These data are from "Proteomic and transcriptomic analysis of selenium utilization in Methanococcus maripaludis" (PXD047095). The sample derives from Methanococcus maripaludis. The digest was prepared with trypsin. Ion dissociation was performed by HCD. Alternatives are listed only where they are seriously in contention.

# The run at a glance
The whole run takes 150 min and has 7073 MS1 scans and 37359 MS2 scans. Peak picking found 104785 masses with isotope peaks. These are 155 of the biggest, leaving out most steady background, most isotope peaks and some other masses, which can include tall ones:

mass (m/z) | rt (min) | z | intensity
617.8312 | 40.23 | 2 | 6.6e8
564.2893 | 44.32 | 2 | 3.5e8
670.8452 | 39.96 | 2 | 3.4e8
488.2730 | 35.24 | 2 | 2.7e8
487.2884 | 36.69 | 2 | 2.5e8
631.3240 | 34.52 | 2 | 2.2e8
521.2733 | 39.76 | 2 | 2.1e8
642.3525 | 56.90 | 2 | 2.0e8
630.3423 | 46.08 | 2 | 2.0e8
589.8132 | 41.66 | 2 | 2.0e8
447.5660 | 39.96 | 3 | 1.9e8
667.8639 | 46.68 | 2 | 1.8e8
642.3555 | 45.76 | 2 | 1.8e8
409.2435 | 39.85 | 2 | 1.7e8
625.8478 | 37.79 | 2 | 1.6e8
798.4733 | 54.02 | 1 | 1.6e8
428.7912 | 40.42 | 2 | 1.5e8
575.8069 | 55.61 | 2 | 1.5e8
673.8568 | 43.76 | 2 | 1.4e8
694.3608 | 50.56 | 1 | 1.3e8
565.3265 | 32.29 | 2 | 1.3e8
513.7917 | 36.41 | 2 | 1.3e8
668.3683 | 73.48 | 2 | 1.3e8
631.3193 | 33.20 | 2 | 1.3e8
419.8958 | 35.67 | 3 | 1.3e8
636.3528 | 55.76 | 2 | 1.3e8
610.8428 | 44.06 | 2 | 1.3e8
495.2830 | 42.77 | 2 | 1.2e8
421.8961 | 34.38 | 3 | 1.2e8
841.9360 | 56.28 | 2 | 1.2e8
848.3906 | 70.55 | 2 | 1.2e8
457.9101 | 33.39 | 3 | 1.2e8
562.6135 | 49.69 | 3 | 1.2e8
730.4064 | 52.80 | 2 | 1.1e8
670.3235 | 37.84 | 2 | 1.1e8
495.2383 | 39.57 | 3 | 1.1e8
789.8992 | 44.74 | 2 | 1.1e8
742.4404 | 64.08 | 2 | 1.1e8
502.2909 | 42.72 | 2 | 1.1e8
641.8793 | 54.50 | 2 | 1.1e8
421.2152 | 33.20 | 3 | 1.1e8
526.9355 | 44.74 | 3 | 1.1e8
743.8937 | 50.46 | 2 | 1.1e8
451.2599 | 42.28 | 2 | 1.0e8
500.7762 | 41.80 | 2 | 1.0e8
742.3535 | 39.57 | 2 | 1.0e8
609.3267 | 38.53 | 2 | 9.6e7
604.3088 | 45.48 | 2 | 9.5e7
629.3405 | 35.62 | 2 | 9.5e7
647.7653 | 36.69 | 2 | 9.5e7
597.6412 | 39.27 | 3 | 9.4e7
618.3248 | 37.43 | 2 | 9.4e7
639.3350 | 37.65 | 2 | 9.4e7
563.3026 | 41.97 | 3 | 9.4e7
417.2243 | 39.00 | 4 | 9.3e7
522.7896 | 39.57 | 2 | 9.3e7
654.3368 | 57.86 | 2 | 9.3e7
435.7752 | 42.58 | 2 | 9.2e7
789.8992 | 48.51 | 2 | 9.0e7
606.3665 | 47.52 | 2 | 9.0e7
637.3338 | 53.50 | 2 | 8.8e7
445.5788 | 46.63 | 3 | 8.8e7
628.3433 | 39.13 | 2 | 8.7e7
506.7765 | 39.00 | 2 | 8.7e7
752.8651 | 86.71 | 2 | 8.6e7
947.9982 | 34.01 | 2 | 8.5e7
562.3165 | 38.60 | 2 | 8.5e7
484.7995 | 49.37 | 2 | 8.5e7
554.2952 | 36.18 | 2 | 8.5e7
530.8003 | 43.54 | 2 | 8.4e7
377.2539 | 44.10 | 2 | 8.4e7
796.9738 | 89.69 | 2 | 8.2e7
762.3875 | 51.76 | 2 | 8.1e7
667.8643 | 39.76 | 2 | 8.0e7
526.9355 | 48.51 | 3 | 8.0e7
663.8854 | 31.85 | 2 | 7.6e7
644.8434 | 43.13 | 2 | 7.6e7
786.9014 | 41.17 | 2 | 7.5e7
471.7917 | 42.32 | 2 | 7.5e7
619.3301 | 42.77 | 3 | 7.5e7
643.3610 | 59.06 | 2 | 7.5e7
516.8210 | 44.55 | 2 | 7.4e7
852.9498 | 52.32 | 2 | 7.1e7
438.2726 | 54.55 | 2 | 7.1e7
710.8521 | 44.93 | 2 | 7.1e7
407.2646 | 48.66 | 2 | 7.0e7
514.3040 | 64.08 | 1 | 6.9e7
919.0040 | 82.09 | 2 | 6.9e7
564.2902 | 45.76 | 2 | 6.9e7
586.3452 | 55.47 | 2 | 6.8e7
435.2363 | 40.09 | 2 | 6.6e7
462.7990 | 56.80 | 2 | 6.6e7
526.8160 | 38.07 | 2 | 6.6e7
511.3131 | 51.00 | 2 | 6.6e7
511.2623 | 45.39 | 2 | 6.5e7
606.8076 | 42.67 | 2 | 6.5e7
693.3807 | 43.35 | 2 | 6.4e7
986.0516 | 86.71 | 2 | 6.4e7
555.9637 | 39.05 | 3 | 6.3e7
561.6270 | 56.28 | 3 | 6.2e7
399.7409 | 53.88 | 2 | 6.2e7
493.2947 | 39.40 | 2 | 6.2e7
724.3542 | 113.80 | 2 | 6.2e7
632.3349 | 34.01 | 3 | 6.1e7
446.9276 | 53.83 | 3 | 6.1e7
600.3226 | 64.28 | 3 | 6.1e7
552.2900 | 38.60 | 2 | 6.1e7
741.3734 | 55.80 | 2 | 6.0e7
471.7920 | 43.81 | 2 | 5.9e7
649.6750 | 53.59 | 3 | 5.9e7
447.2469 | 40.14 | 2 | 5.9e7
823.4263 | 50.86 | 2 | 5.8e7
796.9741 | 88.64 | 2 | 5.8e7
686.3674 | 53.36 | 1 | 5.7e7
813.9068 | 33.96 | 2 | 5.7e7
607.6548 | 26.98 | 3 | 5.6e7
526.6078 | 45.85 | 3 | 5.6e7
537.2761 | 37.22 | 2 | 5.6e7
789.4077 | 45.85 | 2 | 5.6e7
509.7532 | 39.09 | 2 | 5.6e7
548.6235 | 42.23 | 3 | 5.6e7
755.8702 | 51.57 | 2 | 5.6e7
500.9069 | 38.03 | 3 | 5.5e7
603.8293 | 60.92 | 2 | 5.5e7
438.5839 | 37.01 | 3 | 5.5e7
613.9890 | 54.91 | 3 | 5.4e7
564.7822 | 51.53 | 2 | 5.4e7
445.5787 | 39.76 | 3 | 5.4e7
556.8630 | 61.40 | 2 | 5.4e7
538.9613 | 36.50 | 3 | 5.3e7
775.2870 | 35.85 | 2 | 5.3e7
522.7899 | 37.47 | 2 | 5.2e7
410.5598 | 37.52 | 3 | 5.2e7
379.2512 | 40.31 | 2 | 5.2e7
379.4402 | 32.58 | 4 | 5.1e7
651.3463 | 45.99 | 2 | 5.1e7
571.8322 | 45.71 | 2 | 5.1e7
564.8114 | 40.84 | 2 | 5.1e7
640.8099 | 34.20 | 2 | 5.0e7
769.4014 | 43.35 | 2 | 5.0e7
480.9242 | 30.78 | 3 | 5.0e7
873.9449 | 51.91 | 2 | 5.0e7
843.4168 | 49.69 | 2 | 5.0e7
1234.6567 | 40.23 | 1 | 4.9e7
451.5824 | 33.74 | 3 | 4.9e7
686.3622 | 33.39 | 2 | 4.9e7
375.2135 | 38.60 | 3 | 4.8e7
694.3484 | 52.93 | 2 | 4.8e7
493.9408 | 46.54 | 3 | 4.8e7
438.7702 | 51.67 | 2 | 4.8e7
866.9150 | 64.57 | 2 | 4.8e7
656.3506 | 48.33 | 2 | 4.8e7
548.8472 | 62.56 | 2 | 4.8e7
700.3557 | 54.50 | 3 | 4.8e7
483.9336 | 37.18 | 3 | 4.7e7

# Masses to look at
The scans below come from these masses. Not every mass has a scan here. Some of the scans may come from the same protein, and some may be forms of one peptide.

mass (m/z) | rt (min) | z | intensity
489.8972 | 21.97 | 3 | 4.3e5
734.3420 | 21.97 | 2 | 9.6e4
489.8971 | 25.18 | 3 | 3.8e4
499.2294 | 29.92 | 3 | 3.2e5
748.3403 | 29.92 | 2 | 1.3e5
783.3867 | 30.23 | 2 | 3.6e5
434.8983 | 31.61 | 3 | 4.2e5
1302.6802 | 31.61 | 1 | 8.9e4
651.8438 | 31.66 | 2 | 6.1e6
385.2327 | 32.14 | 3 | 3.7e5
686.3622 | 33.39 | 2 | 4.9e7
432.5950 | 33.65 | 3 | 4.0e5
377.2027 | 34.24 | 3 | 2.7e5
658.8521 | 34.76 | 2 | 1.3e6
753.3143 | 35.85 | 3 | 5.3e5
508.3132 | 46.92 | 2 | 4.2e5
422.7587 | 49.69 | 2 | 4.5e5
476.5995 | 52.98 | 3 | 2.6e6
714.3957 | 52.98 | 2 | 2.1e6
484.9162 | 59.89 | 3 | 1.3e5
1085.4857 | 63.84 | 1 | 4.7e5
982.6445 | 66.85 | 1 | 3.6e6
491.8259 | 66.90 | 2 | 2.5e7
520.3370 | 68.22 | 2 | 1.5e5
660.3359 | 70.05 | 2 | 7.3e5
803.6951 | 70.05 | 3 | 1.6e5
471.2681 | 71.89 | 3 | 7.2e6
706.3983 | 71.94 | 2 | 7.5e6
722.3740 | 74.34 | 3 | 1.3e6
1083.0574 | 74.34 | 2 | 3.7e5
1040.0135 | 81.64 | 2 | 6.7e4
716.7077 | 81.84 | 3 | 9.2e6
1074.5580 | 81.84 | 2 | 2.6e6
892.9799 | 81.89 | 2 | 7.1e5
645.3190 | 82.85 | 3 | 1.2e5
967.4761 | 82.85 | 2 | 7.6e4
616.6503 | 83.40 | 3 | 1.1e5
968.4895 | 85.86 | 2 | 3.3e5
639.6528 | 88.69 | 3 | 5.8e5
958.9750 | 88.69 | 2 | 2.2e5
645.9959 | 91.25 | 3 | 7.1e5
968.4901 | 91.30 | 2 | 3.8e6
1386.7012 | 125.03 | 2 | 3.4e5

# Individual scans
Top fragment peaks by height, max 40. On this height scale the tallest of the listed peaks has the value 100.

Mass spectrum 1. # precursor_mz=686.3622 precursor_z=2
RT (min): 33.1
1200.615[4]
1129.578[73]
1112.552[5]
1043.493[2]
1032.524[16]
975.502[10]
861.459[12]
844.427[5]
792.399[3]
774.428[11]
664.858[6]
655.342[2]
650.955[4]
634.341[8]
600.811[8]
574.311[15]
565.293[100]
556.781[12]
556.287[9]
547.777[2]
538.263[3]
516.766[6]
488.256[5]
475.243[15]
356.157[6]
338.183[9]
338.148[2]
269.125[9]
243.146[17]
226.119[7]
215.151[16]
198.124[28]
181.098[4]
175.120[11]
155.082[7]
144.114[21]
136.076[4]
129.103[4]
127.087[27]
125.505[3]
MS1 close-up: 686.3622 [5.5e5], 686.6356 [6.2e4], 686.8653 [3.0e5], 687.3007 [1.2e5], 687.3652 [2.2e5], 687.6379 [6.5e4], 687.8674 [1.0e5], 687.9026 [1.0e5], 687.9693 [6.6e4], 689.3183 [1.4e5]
Candidates: {"K(+43.01)APGNSSIVHYR": "60%", "(+43.01)-KAPGNSSIVHYR": "30%"}
Explained peaks (best match): y1 175.120, y2 338.183, y3 475.243, y4 574.311, y6 774.428, y7 861.459, y8 975.502, y8++ 488.256, y9 1032.524, y9++ 516.766, y10 1129.578, y10++ 565.293, y11 1200.615, y11++ 600.811, b2 243.146, y7-NH3 844.427, y10-NH3 1112.552, y10-H2O++ 556.287, y10-NH3++ 556.781, b2-NH3 226.119, a1 144.114, a2 215.151, internal-PG-CO 127.087, internal-PG 155.082, internal-PGN 269.125, internal-PGNS 356.157, imm Y 136.076

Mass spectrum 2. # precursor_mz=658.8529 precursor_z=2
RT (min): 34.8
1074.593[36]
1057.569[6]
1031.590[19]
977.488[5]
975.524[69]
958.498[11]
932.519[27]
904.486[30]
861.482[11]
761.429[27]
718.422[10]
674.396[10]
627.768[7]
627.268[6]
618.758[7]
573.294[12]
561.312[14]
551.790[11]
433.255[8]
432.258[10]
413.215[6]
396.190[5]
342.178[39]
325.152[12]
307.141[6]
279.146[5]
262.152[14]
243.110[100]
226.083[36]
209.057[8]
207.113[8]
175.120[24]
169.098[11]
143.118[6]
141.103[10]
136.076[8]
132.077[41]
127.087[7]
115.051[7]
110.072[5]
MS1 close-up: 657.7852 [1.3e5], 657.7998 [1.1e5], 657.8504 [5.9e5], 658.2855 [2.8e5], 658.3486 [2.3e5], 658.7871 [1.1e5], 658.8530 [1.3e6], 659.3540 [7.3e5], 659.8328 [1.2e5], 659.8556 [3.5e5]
Candidates: {"NQVAE(+57.02)SIQKSR": "90%"}
Explained peaks: y1 175.120, y2 262.152, y6 718.422, y7 904.486, y8 975.524, y9 1074.593, b2 243.110, b3 342.178, b4 413.215, y8-NH3 958.498, y9-NH3 1057.569, b2-NH3 226.083, b3-NH3 325.152, b4-NH3 396.190

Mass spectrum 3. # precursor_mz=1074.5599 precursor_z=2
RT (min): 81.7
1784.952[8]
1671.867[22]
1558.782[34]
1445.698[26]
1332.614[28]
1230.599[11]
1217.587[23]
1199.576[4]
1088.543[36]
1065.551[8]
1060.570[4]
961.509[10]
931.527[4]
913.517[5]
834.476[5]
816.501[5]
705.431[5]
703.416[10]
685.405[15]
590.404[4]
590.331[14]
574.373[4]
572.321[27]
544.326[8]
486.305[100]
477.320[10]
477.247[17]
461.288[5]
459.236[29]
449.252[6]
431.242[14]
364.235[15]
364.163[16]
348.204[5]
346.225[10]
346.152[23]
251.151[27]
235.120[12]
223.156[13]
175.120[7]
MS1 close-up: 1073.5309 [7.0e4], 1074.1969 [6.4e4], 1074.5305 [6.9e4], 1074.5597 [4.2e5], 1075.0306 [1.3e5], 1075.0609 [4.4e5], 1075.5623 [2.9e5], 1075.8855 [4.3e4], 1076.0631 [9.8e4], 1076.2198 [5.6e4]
Candidates: {"EPHLILLDEPTGTMDPITR": "99%"}
Explained peaks: y1 175.120, y4 486.305, y10 1088.543, y11 1217.587, y12 1332.614, y13 1445.698, y14 1558.782, y15 1671.867, y16 1784.952, y17++ 961.509, b3 364.163, b4 477.247, b5 590.331, b6 703.416, b7 816.501, b8 931.527, b9 1060.570, y11-H2O 1199.576, b3-H2O 346.152, b4-H2O 459.236, b5-H2O 572.321, b6-H2O 685.405, b8-H2O 913.517, a4 449.252, p-H2O++ 1065.551, internal-HL-CO 223.156, internal-PH 235.120, internal-HL 251.151, internal-PHL 348.204, internal-HLI 364.235, internal-PHLI 461.288, internal-HLIL 477.320, internal-PHLIL 574.373

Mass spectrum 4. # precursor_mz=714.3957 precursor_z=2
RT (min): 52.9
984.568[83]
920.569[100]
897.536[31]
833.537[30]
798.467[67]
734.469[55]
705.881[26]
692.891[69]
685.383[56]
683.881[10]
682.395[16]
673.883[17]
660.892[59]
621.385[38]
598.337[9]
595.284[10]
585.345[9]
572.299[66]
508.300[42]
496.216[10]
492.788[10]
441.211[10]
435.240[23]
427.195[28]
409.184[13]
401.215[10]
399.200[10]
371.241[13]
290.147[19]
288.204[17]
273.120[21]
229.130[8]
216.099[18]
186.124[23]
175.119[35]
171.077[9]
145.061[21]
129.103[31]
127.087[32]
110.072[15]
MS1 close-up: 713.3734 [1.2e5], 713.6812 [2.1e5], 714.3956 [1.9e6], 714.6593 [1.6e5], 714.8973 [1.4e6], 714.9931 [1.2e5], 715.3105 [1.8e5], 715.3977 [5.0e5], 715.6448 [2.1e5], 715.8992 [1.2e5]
Candidates: {"SGAGK(+43.01)SVLLHM(+15.99)LR": "90%"}
Explained peaks: y1 175.119, y2 288.204, y3 435.240, y4 572.299, y5 685.383, y6 798.467, y7 897.536, y8 984.568, y8++ 492.788, b2 145.061, b3 216.099, b4 273.120, y3-CH4SO 371.241, y4-CH4SO 508.300, y5-CH4SO 621.385, y6-CH4SO 734.469, y7-CH4SO 833.537, y8-CH4SO 920.569, y10-NH3++ 598.337, b5-NH3 427.195, p-CH4SO++ 682.395, p-NH3++ 705.881, internal-GK(+43.01) 229.130, imm H 110.072

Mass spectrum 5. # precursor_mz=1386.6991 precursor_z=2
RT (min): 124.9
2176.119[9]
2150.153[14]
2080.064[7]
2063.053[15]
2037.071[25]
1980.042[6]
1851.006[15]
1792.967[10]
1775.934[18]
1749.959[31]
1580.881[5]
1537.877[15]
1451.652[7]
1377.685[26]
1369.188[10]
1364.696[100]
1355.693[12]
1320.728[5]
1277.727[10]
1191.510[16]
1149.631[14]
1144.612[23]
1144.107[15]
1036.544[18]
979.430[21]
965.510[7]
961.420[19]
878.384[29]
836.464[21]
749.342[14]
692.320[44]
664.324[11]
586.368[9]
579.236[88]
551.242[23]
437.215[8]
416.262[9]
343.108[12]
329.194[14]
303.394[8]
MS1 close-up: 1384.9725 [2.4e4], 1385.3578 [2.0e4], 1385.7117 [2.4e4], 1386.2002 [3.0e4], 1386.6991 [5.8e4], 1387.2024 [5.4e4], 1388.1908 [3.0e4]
Candidates: {"(-17.03)-QC(+57.02)AVHLGETPDFVKLAESYGIDALR": "60%"}
Explained peaks: b3 343.108, b5 579.236, b6 692.320, b7 749.342, b8 878.384, b9 979.430, b11 1191.510, y16-H2O 1775.934, y19-H2O 2063.053, y20-H2O 2176.119, b9-H2O 961.420, a5 551.242, a6 664.324, p-H2O++ 1377.685, internal-HLGE 437.215

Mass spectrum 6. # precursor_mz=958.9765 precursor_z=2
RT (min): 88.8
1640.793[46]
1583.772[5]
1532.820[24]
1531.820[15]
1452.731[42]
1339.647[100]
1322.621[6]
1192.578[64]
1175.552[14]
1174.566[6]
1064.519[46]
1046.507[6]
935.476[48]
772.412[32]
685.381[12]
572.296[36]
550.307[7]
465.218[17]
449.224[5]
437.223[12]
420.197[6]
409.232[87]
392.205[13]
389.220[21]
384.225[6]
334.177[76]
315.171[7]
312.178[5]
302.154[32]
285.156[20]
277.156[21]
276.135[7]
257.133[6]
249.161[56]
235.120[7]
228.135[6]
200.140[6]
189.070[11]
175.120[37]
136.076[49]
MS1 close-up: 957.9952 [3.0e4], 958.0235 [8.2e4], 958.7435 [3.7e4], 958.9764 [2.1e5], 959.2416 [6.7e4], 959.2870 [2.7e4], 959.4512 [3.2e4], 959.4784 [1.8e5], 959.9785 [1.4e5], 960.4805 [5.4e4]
Candidates: {"YIGMLFQEYSLYPHR": "99%"}
Explained peaks: y1 175.120, y2 312.178, y3 409.232, y4 572.296, y5 685.381, y6 772.412, y7 935.476, y8 1064.519, y9 1192.578, y10 1339.647, y11 1452.731, y12 1583.772, y13 1640.793, b2 277.156, b3 334.177, b4 465.218, y3-NH3 392.205, y8-H2O 1046.507, y9-H2O 1174.566, y9-NH3 1175.552, y10-NH3 1322.621, a2 249.161, a4 437.223, internal-GM 189.070, internal-PH 235.120, internal-FQ 276.135, internal-IGM 302.154, internal-LFQ 389.220, internal-GMLF 449.224, imm Y 136.076

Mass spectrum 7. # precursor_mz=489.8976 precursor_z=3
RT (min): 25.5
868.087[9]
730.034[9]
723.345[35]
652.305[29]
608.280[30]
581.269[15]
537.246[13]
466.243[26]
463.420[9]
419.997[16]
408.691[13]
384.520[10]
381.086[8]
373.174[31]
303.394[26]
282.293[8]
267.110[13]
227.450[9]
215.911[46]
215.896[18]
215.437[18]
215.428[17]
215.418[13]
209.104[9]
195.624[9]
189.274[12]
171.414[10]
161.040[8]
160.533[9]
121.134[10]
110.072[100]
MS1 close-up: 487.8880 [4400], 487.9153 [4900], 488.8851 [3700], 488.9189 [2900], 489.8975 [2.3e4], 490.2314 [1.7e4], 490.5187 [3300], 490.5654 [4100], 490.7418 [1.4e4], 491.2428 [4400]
Candidates: {"HEQAAAHAADGYAR": "99%"}
Explained peaks: y4 466.243, y5 581.269, y6 652.305, y7 723.345, b2 267.110, b5 537.246, b6 608.280, b7++ 373.174, b8++ 408.691, internal-AH 209.104, imm H 110.072

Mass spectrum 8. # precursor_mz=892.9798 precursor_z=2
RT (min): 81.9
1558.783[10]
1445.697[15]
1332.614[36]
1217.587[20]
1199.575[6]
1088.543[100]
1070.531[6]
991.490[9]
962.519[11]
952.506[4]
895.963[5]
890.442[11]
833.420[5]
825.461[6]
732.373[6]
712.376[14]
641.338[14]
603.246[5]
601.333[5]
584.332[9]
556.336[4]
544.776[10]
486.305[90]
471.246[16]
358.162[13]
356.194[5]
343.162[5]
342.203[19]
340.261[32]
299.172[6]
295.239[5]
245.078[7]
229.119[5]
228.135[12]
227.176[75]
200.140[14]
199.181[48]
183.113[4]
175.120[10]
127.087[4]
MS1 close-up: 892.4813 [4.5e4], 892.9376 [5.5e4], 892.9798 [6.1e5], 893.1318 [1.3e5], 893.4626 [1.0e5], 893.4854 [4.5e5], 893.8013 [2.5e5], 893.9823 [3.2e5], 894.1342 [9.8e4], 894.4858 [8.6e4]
Against scan 3, the neutral mass is about 363.16 Da lighter. The peaks in common include that scan's y1, y4, y10, y11, y12, y13 and y14. Shifted by that mass: scan 3's b5 to 227.176 (b2 here), b6 to 340.261 (b3 here).
Candidates: {"LILLDEPTGTMDPITR": "99%"}
Explained peaks: y1 175.120, y4 486.305, y5 601.333, y6 732.373, y7 833.420, y8 890.442, y9 991.490, y10 1088.543, y10++ 544.776, y11 1217.587, y12 1332.614, y13 1445.697, y14 1558.783, b2 227.176, b3 340.261, y10-H2O 1070.531, y11-H2O 1199.575, a2 199.181, internal-LD 229.119, internal-DE 245.078, internal-LLD 342.203, internal-LDE 358.162, internal-LLDE 471.246, internal-PTGTMD 603.246

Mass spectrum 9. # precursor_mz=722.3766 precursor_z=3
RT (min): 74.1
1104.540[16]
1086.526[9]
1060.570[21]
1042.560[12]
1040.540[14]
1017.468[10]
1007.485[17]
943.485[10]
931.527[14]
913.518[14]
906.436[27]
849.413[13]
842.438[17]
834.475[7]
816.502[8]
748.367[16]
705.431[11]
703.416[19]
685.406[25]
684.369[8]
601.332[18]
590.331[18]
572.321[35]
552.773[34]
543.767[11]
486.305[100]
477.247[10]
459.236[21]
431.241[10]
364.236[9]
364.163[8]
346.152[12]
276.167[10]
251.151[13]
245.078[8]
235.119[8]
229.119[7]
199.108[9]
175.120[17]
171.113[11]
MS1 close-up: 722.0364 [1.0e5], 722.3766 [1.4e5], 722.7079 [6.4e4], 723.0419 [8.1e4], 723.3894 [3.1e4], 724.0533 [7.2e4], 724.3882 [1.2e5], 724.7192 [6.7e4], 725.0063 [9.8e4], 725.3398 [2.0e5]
Candidates: {"EPHLILLDEPTGTM(+15.99)DPITR as its M+1 isotope": "99%"}
Explained peaks: y1 175.120, y2 276.167, y4 486.305, y5 601.332, y6 748.367, y7 849.413, y8 906.436, y9 1007.485, y10 1104.540, y10++ 552.773, b3 364.163, b4 477.247, b5 590.331, b6 703.416, b7 816.502, b8 931.527, b9 1060.570, y6-CH4SO 684.369, y8-CH4SO 842.438, y9-CH4SO 943.485, y10-CH4SO 1040.540, y10-H2O 1086.526, y10-H2O++ 543.767, b3-H2O 346.152, b4-H2O 459.236, b5-H2O 572.321, b6-H2O 685.406, b8-H2O 913.518, b9-H2O 1042.560, a2 199.108, internal-LD 229.119, internal-PH 235.119, internal-DE 245.078, internal-HL 251.151, internal-HLI 364.236

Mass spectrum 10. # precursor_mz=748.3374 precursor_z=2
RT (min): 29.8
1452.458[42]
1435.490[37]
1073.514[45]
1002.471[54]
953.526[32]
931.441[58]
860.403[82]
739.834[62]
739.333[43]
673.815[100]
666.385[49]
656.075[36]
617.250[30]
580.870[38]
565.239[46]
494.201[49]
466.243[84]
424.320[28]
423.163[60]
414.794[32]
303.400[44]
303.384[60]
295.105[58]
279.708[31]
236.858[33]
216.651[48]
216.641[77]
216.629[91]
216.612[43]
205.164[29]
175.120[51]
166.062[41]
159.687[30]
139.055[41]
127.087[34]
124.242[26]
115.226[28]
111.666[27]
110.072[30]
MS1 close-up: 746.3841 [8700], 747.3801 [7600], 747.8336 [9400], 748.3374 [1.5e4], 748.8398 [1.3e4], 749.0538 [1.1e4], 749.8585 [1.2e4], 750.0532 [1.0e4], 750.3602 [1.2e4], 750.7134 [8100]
Relative to scan 7, the neutral mass is about 27.99 Da heavier. The peaks in common include that scan's y4. Moved by the same mass: scan 7's b2 to 295.105, b5 to 565.239.
Candidates: {"(+27.99)-HEQAAAHAADGYAR": "90%"}
Explained peaks: y1 175.120, y4 466.243, y8 860.403, y9 931.441, y10 1002.471, y11 1073.514, b1 166.062, b2 295.105, b3 423.163, b4 494.201, b5 565.239, b12-NH3++ 617.250, p-H2O++ 739.333, p-NH3++ 739.834, imm H 110.072

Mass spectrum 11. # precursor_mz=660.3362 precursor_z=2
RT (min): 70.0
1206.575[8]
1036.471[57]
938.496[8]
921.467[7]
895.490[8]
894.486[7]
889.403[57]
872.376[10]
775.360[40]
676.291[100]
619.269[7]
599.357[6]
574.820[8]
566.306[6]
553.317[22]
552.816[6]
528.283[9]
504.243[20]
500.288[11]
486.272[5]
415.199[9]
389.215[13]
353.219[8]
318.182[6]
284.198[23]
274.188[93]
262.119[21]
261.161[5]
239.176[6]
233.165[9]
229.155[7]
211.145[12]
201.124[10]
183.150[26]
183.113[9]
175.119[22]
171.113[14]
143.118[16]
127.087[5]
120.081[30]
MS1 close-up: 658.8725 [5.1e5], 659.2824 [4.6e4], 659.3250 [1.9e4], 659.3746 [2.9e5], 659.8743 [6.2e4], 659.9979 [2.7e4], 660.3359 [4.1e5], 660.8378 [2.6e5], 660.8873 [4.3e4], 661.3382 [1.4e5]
Candidates: {"LGIFNVGDDDVR": "99%"}
Explained peaks: y1 175.119, y2 274.188, y3 389.215, y4 504.243, y5 619.269, y6 676.291, y7 775.360, y8 889.403, y9 1036.471, y11 1206.575, b2 171.113, b3 284.198, y8-NH3 872.376, b5-NH3 528.283, a2 143.118, internal-IF-CO 233.165, internal-IF 261.161, internal-FN 262.119, internal-GIF 318.182, imm F 120.081

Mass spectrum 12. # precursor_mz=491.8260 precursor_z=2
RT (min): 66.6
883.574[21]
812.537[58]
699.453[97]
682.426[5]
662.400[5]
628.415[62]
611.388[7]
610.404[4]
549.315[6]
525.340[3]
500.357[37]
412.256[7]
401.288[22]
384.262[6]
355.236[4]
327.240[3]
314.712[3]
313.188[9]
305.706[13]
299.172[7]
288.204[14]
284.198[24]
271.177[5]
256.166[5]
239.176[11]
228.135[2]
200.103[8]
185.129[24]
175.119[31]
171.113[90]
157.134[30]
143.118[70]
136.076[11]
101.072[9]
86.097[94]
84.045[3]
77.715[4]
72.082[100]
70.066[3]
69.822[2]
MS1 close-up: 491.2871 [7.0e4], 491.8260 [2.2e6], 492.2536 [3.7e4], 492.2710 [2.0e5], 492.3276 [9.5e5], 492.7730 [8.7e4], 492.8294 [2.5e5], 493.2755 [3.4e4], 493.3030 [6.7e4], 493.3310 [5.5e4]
Candidates: {"VALAQVLIR": "99%"}
Explained peaks: y1 175.119, y2 288.204, y3 401.288, y4 500.357, y5 628.415, y5++ 314.712, y6 699.453, y7 812.537, y8 883.574, b2 171.113, b3 284.198, b4 355.236, y2-NH3 271.177, y3-NH3 384.262, y5-NH3 611.388, y6-NH3 682.426, a2 143.118, a4 327.240, internal-AL-CO 157.134, internal-AL 185.129, internal-AQ 200.103, internal-QV 228.135, internal-ALA 256.166, internal-AQV 299.172, internal-LAQ 313.188, internal-LAQV 412.256, imm V 72.082, imm Q-NH3 84.045, imm L/I 86.097, imm Q 101.072

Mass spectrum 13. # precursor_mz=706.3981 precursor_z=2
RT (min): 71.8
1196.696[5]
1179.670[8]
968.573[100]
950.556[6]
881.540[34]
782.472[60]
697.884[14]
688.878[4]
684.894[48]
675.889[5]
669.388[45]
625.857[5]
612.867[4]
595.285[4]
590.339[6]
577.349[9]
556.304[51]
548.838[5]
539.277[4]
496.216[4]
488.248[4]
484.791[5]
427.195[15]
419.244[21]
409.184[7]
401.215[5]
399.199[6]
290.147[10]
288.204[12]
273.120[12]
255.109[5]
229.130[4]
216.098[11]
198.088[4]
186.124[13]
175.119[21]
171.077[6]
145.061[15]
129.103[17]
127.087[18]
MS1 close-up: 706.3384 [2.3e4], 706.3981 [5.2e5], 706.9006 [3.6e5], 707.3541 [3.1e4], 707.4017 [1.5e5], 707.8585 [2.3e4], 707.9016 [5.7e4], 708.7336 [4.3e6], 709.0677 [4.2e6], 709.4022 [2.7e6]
Relative to scan 4, the neutral mass is about 16.00 Da lighter. The peaks in common include scan 4's b2, b3, b4, y1 and y2. Moved by the same mass: that scan's y3 to 419.244, y4 to 556.304, y5 to 669.388, y6 to 782.472, y7 to 881.540.
Candidates: {"SGAGK(+43.01)SVLLHMLR": "90%"}
Explained peaks: y1 175.119, y2 288.204, y3 419.244, y4 556.304, y5 669.388, y6 782.472, y7 881.540, y8 968.573, y8++ 484.791, y10 1196.696, b2 145.061, b3 216.098, b4 273.120, y4-NH3 539.277, y8-H2O 950.556, y10-NH3 1179.670, y10-NH3++ 590.339, y11-NH3++ 625.857, b3-H2O 198.088, b4-H2O 255.109, b5-NH3 427.195, p-NH3++ 697.884, internal-GK(+43.01) 229.130

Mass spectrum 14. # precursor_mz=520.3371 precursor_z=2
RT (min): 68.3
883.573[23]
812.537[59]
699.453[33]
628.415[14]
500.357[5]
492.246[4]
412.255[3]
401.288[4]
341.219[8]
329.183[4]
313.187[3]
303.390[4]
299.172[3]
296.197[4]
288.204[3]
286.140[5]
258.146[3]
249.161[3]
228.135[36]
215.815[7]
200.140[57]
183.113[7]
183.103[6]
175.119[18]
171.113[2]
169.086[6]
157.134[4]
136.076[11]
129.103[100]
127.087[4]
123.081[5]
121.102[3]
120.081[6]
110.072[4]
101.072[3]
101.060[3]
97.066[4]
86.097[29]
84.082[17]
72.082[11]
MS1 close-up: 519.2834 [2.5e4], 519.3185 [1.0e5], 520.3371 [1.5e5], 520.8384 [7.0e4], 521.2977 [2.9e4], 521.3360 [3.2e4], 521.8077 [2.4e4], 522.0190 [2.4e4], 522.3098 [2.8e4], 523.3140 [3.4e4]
Against scan 12, the neutral mass is about 57.02 Da heavier. Shared peaks include that scan's y1, y2, y3, y4, y5, y6, y7 and y8. Moved by the same mass: that scan's b2 to 228.135, b3 to 341.219, b4 to 412.255.
Candidates: {"(+57.02)-VALAQVLIR": "85%"}
Explained peaks: y1 175.119, y2 288.204, y3 401.288, y4 500.357, y5 628.415, y6 699.453, y7 812.537, y8 883.573, b2 228.135, b3 341.219, b4 412.255, a1 129.103, a2 200.140, internal-AQV 299.172, internal-LAQ 313.187, imm V 72.082, imm L/I 86.097, imm Q 101.072

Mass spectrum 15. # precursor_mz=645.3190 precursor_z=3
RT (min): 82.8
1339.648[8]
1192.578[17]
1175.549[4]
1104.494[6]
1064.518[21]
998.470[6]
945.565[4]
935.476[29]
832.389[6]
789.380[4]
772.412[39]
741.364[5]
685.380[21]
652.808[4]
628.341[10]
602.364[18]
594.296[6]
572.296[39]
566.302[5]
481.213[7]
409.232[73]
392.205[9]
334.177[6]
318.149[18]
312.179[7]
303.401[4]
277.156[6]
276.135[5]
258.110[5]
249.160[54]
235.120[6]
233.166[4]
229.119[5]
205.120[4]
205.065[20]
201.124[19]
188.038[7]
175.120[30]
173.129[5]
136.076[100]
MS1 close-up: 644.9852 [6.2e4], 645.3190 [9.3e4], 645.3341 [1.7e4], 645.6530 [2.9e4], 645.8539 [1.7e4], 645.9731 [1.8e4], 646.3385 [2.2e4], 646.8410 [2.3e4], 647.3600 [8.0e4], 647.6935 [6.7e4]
Candidates: {"YIGM(+15.99)LFQEYSLYPHR as its M+1 isotope": "99%"}
Explained peaks: y1 175.120, y2 312.179, y3 409.232, y3++ 205.120, y4 572.296, y5 685.380, y6 772.412, y7 935.476, y8 1064.518, y9 1192.578, y10 1339.648, b2 277.156, b3 334.177, b4 481.213, b5 594.296, b6 741.364, b8 998.470, y3-NH3 392.205, y9-NH3 1175.549, a2 249.160, a5 566.302, internal-SL-CO 173.129, internal-SL 201.124, internal-GM(+15.99) 205.065, internal-PH 235.120, internal-QE 258.110, internal-FQ 276.135, internal-IGM(+15.99) 318.149, imm Y 136.076

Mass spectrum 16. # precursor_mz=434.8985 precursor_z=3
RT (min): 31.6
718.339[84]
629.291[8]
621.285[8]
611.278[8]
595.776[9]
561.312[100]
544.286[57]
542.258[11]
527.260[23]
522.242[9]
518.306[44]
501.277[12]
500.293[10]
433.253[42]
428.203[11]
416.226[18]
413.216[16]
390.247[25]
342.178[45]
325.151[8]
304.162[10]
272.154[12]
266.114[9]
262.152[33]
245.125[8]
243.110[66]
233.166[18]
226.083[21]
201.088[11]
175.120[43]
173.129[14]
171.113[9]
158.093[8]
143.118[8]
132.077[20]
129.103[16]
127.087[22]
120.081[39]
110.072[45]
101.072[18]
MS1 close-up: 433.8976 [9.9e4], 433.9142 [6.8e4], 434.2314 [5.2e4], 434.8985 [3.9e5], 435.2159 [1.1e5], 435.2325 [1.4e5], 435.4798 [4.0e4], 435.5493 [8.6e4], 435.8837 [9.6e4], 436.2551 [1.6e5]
Against scan 2, this peptide measures about 14.02 Da lighter. Recurring here: that scan's b2, b3, b4, y1 and y2.
Candidates: {"NQVAESIQK(+43.01)SR": "90%"}
Explained peaks: y1 175.120, y2 262.152, y3 433.253, y4 561.312, b2 243.110, b3 342.178, b4 413.216, b5 542.258, b6 629.291, y1-NH3 158.093, y2-NH3 245.125, y3-NH3 416.226, y4-NH3 544.286, y4-H2O++ 272.154, b2-NH3 226.083, b3-NH3 325.151, b6-H2O 611.278, internal-VA-CO 143.118, internal-VA 171.113, internal-AE 201.088, imm Q 101.072

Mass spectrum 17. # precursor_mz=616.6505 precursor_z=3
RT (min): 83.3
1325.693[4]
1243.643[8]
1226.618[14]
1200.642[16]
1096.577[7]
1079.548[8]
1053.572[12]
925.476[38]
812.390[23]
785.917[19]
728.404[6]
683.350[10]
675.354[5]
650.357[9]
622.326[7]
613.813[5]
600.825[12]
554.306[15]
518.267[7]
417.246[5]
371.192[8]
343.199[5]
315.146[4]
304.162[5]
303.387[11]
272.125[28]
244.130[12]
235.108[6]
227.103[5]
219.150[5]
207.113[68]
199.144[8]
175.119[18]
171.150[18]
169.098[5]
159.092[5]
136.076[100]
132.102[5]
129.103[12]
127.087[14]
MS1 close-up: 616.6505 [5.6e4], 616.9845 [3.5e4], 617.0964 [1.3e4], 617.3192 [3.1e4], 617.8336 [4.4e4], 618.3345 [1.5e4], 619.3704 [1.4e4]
Candidates: unknown

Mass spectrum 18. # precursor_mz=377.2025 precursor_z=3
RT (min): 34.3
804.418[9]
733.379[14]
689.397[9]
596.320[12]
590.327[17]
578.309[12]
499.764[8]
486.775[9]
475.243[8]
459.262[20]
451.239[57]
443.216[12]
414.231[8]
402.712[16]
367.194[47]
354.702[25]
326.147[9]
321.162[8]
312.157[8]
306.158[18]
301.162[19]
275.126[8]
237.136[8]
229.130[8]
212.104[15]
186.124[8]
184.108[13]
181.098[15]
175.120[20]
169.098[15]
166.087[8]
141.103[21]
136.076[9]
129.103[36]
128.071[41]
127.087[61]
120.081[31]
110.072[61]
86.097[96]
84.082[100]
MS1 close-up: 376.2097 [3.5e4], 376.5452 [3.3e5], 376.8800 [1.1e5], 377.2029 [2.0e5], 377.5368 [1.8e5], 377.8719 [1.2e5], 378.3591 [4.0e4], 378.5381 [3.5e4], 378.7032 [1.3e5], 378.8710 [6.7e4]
Candidates: not identified

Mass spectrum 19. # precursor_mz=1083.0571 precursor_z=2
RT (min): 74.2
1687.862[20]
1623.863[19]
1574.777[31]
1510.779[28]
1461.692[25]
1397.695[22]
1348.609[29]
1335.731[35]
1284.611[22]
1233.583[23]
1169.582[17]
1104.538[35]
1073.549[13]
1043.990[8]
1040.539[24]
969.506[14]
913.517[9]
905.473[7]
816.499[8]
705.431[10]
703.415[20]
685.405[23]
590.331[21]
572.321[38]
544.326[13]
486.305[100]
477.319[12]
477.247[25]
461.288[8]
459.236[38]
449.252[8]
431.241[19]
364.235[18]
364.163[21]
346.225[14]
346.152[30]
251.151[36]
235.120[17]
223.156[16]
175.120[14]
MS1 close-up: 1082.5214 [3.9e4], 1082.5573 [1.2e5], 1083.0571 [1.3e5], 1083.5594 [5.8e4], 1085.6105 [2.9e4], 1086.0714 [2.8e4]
Candidates: {"EPHLILLDEPTGTM(+15.99)DPITR as its M+1 isotope": "99%"}
Explained peaks: y1 175.120, y4 486.305, y10 1104.538, y11 1233.583, y12 1348.609, y13 1461.692, y14 1574.777, y15 1687.862, y17++ 969.506, b3 364.163, b4 477.247, b5 590.331, b6 703.415, b7 816.499, y10-CH4SO 1040.539, y11-CH4SO 1169.582, y12-CH4SO 1284.611, y13-CH4SO 1397.695, y14-CH4SO 1510.779, y15-CH4SO 1623.863, b3-H2O 346.152, b4-H2O 459.236, b5-H2O 572.321, b6-H2O 685.405, b8-H2O 913.517, a4 449.252, p-H2O++ 1073.549, internal-HL-CO 223.156, internal-PH 235.120, internal-HL 251.151, internal-HLI 364.235, internal-PHLI 461.288, internal-HLIL 477.319

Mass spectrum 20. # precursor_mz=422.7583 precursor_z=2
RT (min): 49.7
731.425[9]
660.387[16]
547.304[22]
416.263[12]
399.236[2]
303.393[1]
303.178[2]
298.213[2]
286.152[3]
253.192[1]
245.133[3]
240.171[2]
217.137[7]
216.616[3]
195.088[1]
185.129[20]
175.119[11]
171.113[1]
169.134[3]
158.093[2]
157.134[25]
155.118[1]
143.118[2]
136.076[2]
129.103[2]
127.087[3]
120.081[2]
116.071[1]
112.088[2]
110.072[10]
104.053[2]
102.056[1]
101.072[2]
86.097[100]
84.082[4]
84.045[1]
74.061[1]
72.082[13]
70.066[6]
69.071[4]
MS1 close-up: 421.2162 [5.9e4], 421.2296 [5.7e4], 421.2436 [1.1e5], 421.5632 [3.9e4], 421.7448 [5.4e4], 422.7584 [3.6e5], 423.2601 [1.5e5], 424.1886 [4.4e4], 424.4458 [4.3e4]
Candidates: {"IAIMLQR": "99%"}
Explained peaks: y1 175.119, y2 303.178, y3 416.263, y4 547.304, y5 660.387, y6 731.425, b2 185.129, b3 298.213, y1-NH3 158.093, y2-NH3 286.152, y3-NH3 399.236, a2 157.134, internal-IM-CO 217.137, internal-IM 245.133, imm Q-NH3 84.045, imm L/I 86.097, imm Q 101.072, imm M 104.053, imm R-NH3 112.088

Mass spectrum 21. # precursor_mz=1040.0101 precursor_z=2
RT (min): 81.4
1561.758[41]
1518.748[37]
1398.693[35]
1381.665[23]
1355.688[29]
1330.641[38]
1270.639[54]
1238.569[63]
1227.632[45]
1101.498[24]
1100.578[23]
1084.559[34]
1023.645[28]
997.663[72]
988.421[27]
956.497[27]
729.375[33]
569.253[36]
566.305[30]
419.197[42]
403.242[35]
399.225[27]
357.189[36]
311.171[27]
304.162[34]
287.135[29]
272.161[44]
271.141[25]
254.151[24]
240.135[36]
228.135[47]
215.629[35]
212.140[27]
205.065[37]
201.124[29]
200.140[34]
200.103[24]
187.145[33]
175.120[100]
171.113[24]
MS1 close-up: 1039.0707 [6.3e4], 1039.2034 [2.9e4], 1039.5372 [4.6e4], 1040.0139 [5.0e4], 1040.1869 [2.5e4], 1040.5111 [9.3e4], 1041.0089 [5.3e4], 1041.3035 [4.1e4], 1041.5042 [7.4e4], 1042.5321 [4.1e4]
Candidates: {"TLGM(+15.99)VYQWQNLYYGK(+43.01)R": "90%"}
Explained peaks: y1 175.120, y3 403.242, y4 566.305, y5 729.375, y7 956.497, y8 1084.559, y9 1270.639, y10 1398.693, y11 1561.758, b3 272.161, b4 419.197, y10-NH3 1381.665, b3-H2O 254.151, a2 187.145

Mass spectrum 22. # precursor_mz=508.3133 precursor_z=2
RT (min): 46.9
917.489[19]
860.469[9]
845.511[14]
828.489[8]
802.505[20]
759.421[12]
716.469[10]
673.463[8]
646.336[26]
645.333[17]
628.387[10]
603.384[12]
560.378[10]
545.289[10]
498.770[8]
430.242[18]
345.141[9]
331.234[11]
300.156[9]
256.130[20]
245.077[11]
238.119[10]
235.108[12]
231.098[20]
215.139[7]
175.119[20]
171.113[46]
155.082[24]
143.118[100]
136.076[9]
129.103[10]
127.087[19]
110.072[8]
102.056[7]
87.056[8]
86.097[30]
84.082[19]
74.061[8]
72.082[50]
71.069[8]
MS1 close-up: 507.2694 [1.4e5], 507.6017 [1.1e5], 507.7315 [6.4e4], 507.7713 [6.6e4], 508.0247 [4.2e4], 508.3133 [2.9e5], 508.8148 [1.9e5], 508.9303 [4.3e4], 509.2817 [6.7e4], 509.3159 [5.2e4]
Candidates: {"AVEITK(+43.01)LAK": "90%"}
Explained peaks: y3 331.234, y5 603.384, y6 716.469, y7 845.511, b2 171.113, b3 300.156, y1-H2O 129.103, y7-NH3 828.489, a2 143.118, internal-IT 215.139, imm V 72.082, imm T 74.061, imm K-NH3 84.082, imm L/I 86.097, imm E 102.056

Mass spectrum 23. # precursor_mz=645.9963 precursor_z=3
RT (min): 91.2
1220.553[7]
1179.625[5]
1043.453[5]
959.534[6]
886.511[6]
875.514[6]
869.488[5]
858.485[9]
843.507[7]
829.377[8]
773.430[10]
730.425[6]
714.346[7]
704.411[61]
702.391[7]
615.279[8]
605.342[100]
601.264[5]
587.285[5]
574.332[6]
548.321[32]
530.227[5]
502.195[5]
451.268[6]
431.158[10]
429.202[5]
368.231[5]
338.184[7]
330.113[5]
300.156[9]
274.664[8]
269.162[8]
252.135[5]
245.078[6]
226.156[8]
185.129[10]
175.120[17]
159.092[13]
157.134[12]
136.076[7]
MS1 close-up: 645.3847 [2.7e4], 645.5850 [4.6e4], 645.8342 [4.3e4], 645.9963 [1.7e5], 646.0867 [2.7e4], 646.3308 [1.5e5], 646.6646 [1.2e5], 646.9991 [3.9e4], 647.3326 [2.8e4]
Candidates: {"LADEWVDMTK(+43.01)VGPLYR": "90%"}
Explained peaks: y1 175.120, y2 338.184, y3 451.268, y4 548.321, y4++ 274.664, y5 605.342, y6 704.411, y7 875.514, b2 185.129, b3 300.156, b4 429.202, b5 615.279, b6 714.346, b7 829.377, y7-NH3 858.485, y8-NH3 959.534, b9-H2O 1043.453, a2 157.134, a5 587.285, internal-DE 245.078, internal-DEW 431.158, internal-ADEW 502.195, internal-DEWV 530.227, imm Y 136.076, imm W 159.092

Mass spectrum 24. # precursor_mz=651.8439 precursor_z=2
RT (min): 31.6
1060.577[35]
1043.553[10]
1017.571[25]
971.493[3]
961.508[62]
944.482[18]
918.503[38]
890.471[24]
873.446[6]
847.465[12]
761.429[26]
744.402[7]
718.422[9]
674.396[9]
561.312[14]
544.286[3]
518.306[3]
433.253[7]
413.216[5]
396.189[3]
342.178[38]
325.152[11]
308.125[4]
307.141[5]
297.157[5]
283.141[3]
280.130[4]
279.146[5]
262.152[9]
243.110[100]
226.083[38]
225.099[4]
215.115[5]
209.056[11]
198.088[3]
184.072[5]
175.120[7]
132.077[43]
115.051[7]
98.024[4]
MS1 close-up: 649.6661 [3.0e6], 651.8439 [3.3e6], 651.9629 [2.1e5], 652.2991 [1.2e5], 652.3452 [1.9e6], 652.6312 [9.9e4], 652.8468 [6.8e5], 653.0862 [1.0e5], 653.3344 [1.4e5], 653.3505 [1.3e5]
The same neutral mass as scan 16, at another charge and at about the same time. Shared peaks include scan 16's b2, b3, b4, y1, y2, y3 and y4.
Candidates: {"NQVAESIQK(+43.01)SR": "90%"}
Explained peaks: y1 175.120, y2 262.152, y3 433.253, y4 561.312, y5 674.396, y6 761.429, y7 890.471, y8 961.508, y9 1060.577, b2 243.110, b3 342.178, b4 413.216, y4-NH3 544.286, y6-NH3 744.402, y7-NH3 873.446, y8-NH3 944.482, y9-NH3 1043.553, b2-H2O 225.099, b2-NH3 226.083, b3-NH3 325.152, b4-NH3 396.189, a2 215.115

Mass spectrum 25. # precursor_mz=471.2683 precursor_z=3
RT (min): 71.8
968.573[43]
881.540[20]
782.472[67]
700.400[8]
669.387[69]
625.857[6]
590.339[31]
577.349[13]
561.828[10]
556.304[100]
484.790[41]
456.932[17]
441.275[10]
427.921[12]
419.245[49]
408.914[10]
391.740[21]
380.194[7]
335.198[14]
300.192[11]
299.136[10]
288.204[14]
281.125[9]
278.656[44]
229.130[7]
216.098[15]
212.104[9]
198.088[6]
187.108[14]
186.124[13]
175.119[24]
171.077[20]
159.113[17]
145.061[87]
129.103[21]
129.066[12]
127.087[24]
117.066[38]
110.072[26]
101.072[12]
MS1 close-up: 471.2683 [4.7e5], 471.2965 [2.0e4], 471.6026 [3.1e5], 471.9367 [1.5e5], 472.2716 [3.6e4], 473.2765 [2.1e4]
Same neutral mass as scan 13, at another charge and at about the same time. Recurring here: that scan's y2, y3, y4, y5, y6, y7, y8 and y8++.
Candidates: {"SGAGK(+43.01)SVLLHMLR": "90%"}
Explained peaks: y1 175.119, y2 288.204, y3 419.245, y4 556.304, y4++ 278.656, y5 669.387, y5++ 335.198, y6 782.472, y6++ 391.740, y7 881.540, y7++ 441.275, y8 968.573, y8++ 484.790, b2 145.061, b3 216.098, y9-NH3++ 561.828, y10-NH3++ 590.339, y11-NH3++ 625.857, b3-H2O 198.088, a2 117.066, internal-GA-CO 101.072, internal-GA 129.066, internal-SV-CO 159.113, internal-SV 187.108, internal-GK(+43.01) 229.130, internal-SVL 300.192, imm H 110.072

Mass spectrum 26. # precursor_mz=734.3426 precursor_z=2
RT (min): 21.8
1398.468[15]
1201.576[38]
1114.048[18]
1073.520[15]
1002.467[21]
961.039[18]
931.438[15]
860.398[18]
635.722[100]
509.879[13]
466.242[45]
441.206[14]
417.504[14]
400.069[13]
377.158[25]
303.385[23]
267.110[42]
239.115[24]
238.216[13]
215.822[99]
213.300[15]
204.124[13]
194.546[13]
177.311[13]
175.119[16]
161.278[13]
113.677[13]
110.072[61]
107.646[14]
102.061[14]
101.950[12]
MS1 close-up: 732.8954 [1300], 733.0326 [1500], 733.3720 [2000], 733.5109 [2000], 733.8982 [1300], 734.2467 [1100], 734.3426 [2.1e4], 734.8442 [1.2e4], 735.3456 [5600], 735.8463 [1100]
Relative to scan 10, this peptide measures about 27.99 Da lighter. Recurring here: scan 10's y1, y4, y8, y9, y10 and y11. Shifted by that mass: that scan's b2 to 267.110.
Candidates: {"HEQAAAHAADGYAR": "99%"}
Explained peaks: y1 175.119, y4 466.242, y8 860.398, y9 931.438, y10 1002.467, y11 1073.520, y12 1201.576, b2 267.110, b3-H2O 377.158, a2 239.115, imm H 110.072

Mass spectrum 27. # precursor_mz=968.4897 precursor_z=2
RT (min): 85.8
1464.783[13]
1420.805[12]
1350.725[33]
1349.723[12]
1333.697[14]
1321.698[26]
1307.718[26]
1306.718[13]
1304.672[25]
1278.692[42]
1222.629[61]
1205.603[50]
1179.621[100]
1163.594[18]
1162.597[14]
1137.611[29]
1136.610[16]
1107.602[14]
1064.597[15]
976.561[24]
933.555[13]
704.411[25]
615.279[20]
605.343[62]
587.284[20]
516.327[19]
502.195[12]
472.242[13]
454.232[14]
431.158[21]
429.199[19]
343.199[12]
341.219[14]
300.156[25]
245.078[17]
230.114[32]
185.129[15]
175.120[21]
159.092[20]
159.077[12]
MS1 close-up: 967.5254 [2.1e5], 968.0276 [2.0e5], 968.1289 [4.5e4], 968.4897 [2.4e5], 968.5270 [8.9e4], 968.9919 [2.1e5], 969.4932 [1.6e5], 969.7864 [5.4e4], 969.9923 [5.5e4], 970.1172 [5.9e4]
Same neutral mass as scan 23, at another charge, but 5 min earlier. Shared peaks include that scan's b2, b3, b4, b5, y1, y5 and y6.
Candidates: {"LADEWVDMTK(+43.01)VGPLYR": "85%"}
Explained peaks: y1 175.120, y5 605.343, y6 704.411, y8 976.561, y9 1107.602, y10 1222.629, y11 1321.698, b2 185.129, b3 300.156, b4 429.199, b5 615.279, y10-NH3 1205.603, y11-NH3 1304.672, a5 587.284, internal-DE 245.078, internal-DEW 431.158, internal-ADEW 502.195, imm W 159.092

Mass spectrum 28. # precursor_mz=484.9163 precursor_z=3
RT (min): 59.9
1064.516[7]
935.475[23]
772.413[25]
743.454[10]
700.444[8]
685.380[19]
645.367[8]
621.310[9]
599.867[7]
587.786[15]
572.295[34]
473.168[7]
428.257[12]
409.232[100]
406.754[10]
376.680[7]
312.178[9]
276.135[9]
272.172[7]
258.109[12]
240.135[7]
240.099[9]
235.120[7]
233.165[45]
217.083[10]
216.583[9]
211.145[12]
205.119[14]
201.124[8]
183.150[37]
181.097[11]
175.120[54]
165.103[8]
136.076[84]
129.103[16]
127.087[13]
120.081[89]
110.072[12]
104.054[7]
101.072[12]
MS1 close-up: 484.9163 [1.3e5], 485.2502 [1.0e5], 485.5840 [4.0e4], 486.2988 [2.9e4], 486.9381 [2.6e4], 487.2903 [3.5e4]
Against scan 6, this peptide measures about 464.21 Da lighter. Shared peaks include scan 6's y1, y2, y3, y4, y5, y6, y7 and y8.
Candidates: {"LFQEYSLYPHR": "99%"}
Explained peaks: y1 175.120, y2 312.178, y3 409.232, y3++ 205.119, y4 572.295, y5 685.380, y6 772.413, y7 935.475, y8 1064.516, y9-H2O++ 587.786, a2 233.165, internal-SL 201.124, internal-PH 235.120, internal-QE-H2O 240.099, internal-QE 258.109, internal-FQ 276.135, imm Q 101.072, imm H 110.072, imm F 120.081, imm Y 136.076

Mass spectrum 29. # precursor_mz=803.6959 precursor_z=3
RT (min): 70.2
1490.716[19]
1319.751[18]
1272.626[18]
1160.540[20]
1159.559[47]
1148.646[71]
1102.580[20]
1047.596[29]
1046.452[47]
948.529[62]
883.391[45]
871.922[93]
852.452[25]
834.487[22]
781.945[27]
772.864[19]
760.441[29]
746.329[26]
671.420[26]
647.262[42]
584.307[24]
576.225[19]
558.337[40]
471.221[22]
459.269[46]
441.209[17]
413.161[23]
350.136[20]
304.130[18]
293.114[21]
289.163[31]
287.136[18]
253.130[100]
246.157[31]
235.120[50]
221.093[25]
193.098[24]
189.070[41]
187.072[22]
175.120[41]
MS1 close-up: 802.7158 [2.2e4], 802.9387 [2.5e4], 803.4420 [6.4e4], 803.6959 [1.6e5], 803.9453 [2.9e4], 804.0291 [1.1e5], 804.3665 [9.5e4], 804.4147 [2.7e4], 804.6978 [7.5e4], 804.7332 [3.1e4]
Candidates: {"GMEGYEPTSGQIIYHVAYC(+57.02)PH": "99%"}
Explained peaks: y2 253.130, y3 413.161, y4 576.225, y5 647.262, y6 746.329, y7 883.391, y8 1046.452, y10 1272.626, y13++ 772.864, y15++ 871.922, b2 189.070, y2-H2O 235.120, internal-EGY 350.136, internal-PTSGQ 471.221, internal-PTSGQI 584.307

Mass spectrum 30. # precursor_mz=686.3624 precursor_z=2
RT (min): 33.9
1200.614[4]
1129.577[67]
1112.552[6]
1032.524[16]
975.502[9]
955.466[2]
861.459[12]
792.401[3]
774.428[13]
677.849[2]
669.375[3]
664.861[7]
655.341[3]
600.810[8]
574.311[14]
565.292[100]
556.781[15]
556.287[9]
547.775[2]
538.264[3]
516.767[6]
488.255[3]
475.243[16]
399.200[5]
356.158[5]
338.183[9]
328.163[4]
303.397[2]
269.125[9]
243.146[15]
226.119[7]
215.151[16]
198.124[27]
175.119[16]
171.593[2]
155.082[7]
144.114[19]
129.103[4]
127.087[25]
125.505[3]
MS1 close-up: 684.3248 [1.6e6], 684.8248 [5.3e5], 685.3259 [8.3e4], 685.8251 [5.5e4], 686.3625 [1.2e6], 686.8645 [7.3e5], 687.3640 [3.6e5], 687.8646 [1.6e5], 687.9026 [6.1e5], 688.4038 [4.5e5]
Candidates: {"K(+43.01)APGNSSIVHYR": "60%", "(+43.01)-KAPGNSSIVHYR": "30%"}
Explained peaks (best match): y1 175.119, y2 338.183, y3 475.243, y4 574.311, y6 774.428, y7 861.459, y8 975.502, y8++ 488.255, y9 1032.524, y9++ 516.767, y10 1129.577, y10++ 565.292, y11 1200.614, y11++ 600.810, b2 243.146, y10-NH3 1112.552, y10-H2O++ 556.287, y10-NH3++ 556.781, b2-NH3 226.119, a1 144.114, a2 215.151, p-NH3++ 677.849, internal-PG-CO 127.087, internal-PG 155.082, internal-PGN 269.125, internal-PGNS 356.158

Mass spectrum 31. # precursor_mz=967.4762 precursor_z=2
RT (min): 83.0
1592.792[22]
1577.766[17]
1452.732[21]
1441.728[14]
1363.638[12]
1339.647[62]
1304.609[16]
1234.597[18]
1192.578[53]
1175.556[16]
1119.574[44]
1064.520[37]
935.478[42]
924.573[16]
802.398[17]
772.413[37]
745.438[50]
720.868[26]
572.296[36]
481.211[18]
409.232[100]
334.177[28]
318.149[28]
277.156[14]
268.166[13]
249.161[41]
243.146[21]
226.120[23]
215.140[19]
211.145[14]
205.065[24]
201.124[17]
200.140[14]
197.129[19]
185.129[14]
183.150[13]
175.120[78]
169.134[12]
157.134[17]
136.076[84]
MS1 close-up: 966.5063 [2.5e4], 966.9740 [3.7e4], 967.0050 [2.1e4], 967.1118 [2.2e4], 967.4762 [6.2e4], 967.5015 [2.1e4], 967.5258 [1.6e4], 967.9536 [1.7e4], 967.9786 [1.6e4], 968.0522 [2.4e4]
Candidates: {"YIGM(+15.99)LFQEYSLYPHR as its M+1 isotope": "99%"}
Explained peaks: y1 175.120, y3 409.232, y4 572.296, y6 772.413, y7 935.478, y8 1064.520, y9 1192.578, y10 1339.647, y11 1452.732, b2 277.156, b3 334.177, b4 481.211, y9-NH3 1175.556, y13-CH4SO 1592.792, a2 249.161, internal-SL 201.124, internal-GM(+15.99) 205.065, internal-IGM(+15.99) 318.149, imm Y 136.076

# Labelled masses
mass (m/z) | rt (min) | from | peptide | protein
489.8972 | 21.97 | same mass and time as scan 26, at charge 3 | HEQAAAHAADGYAR | Acetolactate synthase (A0A7J9NJR5)
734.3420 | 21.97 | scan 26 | HEQAAAHAADGYAR | Acetolactate synthase (A0A7J9NJR5)
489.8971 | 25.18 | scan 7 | HEQAAAHAADGYAR | Acetolactate synthase (A0A7J9NJR5)
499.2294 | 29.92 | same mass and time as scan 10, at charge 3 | (+27.99)-HEQAAAHAADGYAR | Acetolactate synthase (A0A7J9NJR5)
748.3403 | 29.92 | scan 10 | (+27.99)-HEQAAAHAADGYAR | Acetolactate synthase (A0A7J9NJR5)
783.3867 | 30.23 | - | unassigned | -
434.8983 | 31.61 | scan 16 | NQVAESIQK(+43.01)SR | opuCA
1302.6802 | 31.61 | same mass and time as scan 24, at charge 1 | NQVAESIQK(+43.01)SR | opuCA
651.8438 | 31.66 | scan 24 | NQVAESIQK(+43.01)SR | opuCA
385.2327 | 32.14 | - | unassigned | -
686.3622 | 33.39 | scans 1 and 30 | K(+43.01)APGNSSIVHYR (site uncertain) | rpl34e
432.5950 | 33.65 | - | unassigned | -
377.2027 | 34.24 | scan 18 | unassigned | -
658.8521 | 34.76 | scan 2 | NQVAE(+57.02)SIQKSR | opuCA
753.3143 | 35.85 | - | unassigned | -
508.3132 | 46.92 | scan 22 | AVEITK(+43.01)LAK | rpl34e
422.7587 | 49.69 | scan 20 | IAIMLQR | opuCA
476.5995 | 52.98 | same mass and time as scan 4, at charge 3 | SGAGK(+43.01)SVLLHM(+15.99)LR | opuCA
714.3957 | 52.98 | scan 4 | SGAGK(+43.01)SVLLHM(+15.99)LR | opuCA
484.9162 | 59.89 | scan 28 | LFQEYSLYPHR | opuCA
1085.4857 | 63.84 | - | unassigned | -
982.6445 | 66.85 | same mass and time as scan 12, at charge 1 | VALAQVLIR | opuCA
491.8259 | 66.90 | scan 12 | VALAQVLIR | opuCA
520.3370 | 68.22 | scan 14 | (+57.02)-VALAQVLIR | opuCA
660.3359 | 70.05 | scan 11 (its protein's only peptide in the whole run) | LGIFNVGDDDVR | DUF357 domain-containing protein (A0A7J9P3T9) (rests on one peptide)
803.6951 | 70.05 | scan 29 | GMEGYEPTSGQIIYHVAYC(+57.02)PH | opuCA
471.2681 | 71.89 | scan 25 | SGAGK(+43.01)SVLLHMLR | opuCA
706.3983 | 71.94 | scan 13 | SGAGK(+43.01)SVLLHMLR | opuCA
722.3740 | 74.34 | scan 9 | EPHLILLDEPTGTM(+15.99)DPITR as its M+1 isotope | opuCA
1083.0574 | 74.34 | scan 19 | EPHLILLDEPTGTM(+15.99)DPITR as its M+1 isotope | opuCA
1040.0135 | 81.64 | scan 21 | TLGM(+15.99)VYQWQNLYYGK(+43.01)R | Acetolactate synthase (A0A7J9NJR5)
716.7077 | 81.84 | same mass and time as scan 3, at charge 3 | EPHLILLDEPTGTMDPITR | opuCA
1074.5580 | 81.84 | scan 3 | EPHLILLDEPTGTMDPITR | opuCA
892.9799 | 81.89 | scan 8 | LILLDEPTGTMDPITR | opuCA
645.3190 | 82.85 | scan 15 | YIGM(+15.99)LFQEYSLYPHR as its M+1 isotope | opuCA
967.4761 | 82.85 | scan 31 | YIGM(+15.99)LFQEYSLYPHR as its M+1 isotope | opuCA
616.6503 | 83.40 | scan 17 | unassigned | -
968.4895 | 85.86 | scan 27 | LADEWVDMTK(+43.01)VGPLYR | opuCA
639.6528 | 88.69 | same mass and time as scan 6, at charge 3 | YIGMLFQEYSLYPHR | opuCA
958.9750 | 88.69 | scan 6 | YIGMLFQEYSLYPHR | opuCA
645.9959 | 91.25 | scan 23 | LADEWVDMTK(+43.01)VGPLYR | opuCA
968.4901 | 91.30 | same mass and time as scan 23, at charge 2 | LADEWVDMTK(+43.01)VGPLYR | opuCA
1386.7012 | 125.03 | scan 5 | (-17.03)-QC(+57.02)AVHLGETPDFVKLAESYGIDALR (uncertain) | Acetolactate synthase (A0A7J9NJR5), if the peptide is right

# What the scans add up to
- Scans 1, 22 and 30: 2 peptides of Large ribosomal subunit protein eL34 (rpl34e, Q6LZK0). These scans cover residues 17-28 and 52-60 of its 89 residues.
- Scans 2, 3, 4, 6, 8, 9, 12, 13, 14, 15, 16, 19, 20, 23, 24, 25, 27, 28, 29 and 31: 10 peptides of Glycine betaine/carnitine/choline transport ATP-binding protein OpuCA (opuCA, A0A2L1C9A1). These scans cover residues 38-71, 112-118, 346-361, 367-381 and 437-475 of its 531 residues.
- Scans 7, 10, 21 and 26: 2 peptides of Acetolactate synthase (HNP87_001725, A0A7J9NJR5). These scans cover residues 46-59 and 476-491 of its 587 residues. Scan 5 may belong here too.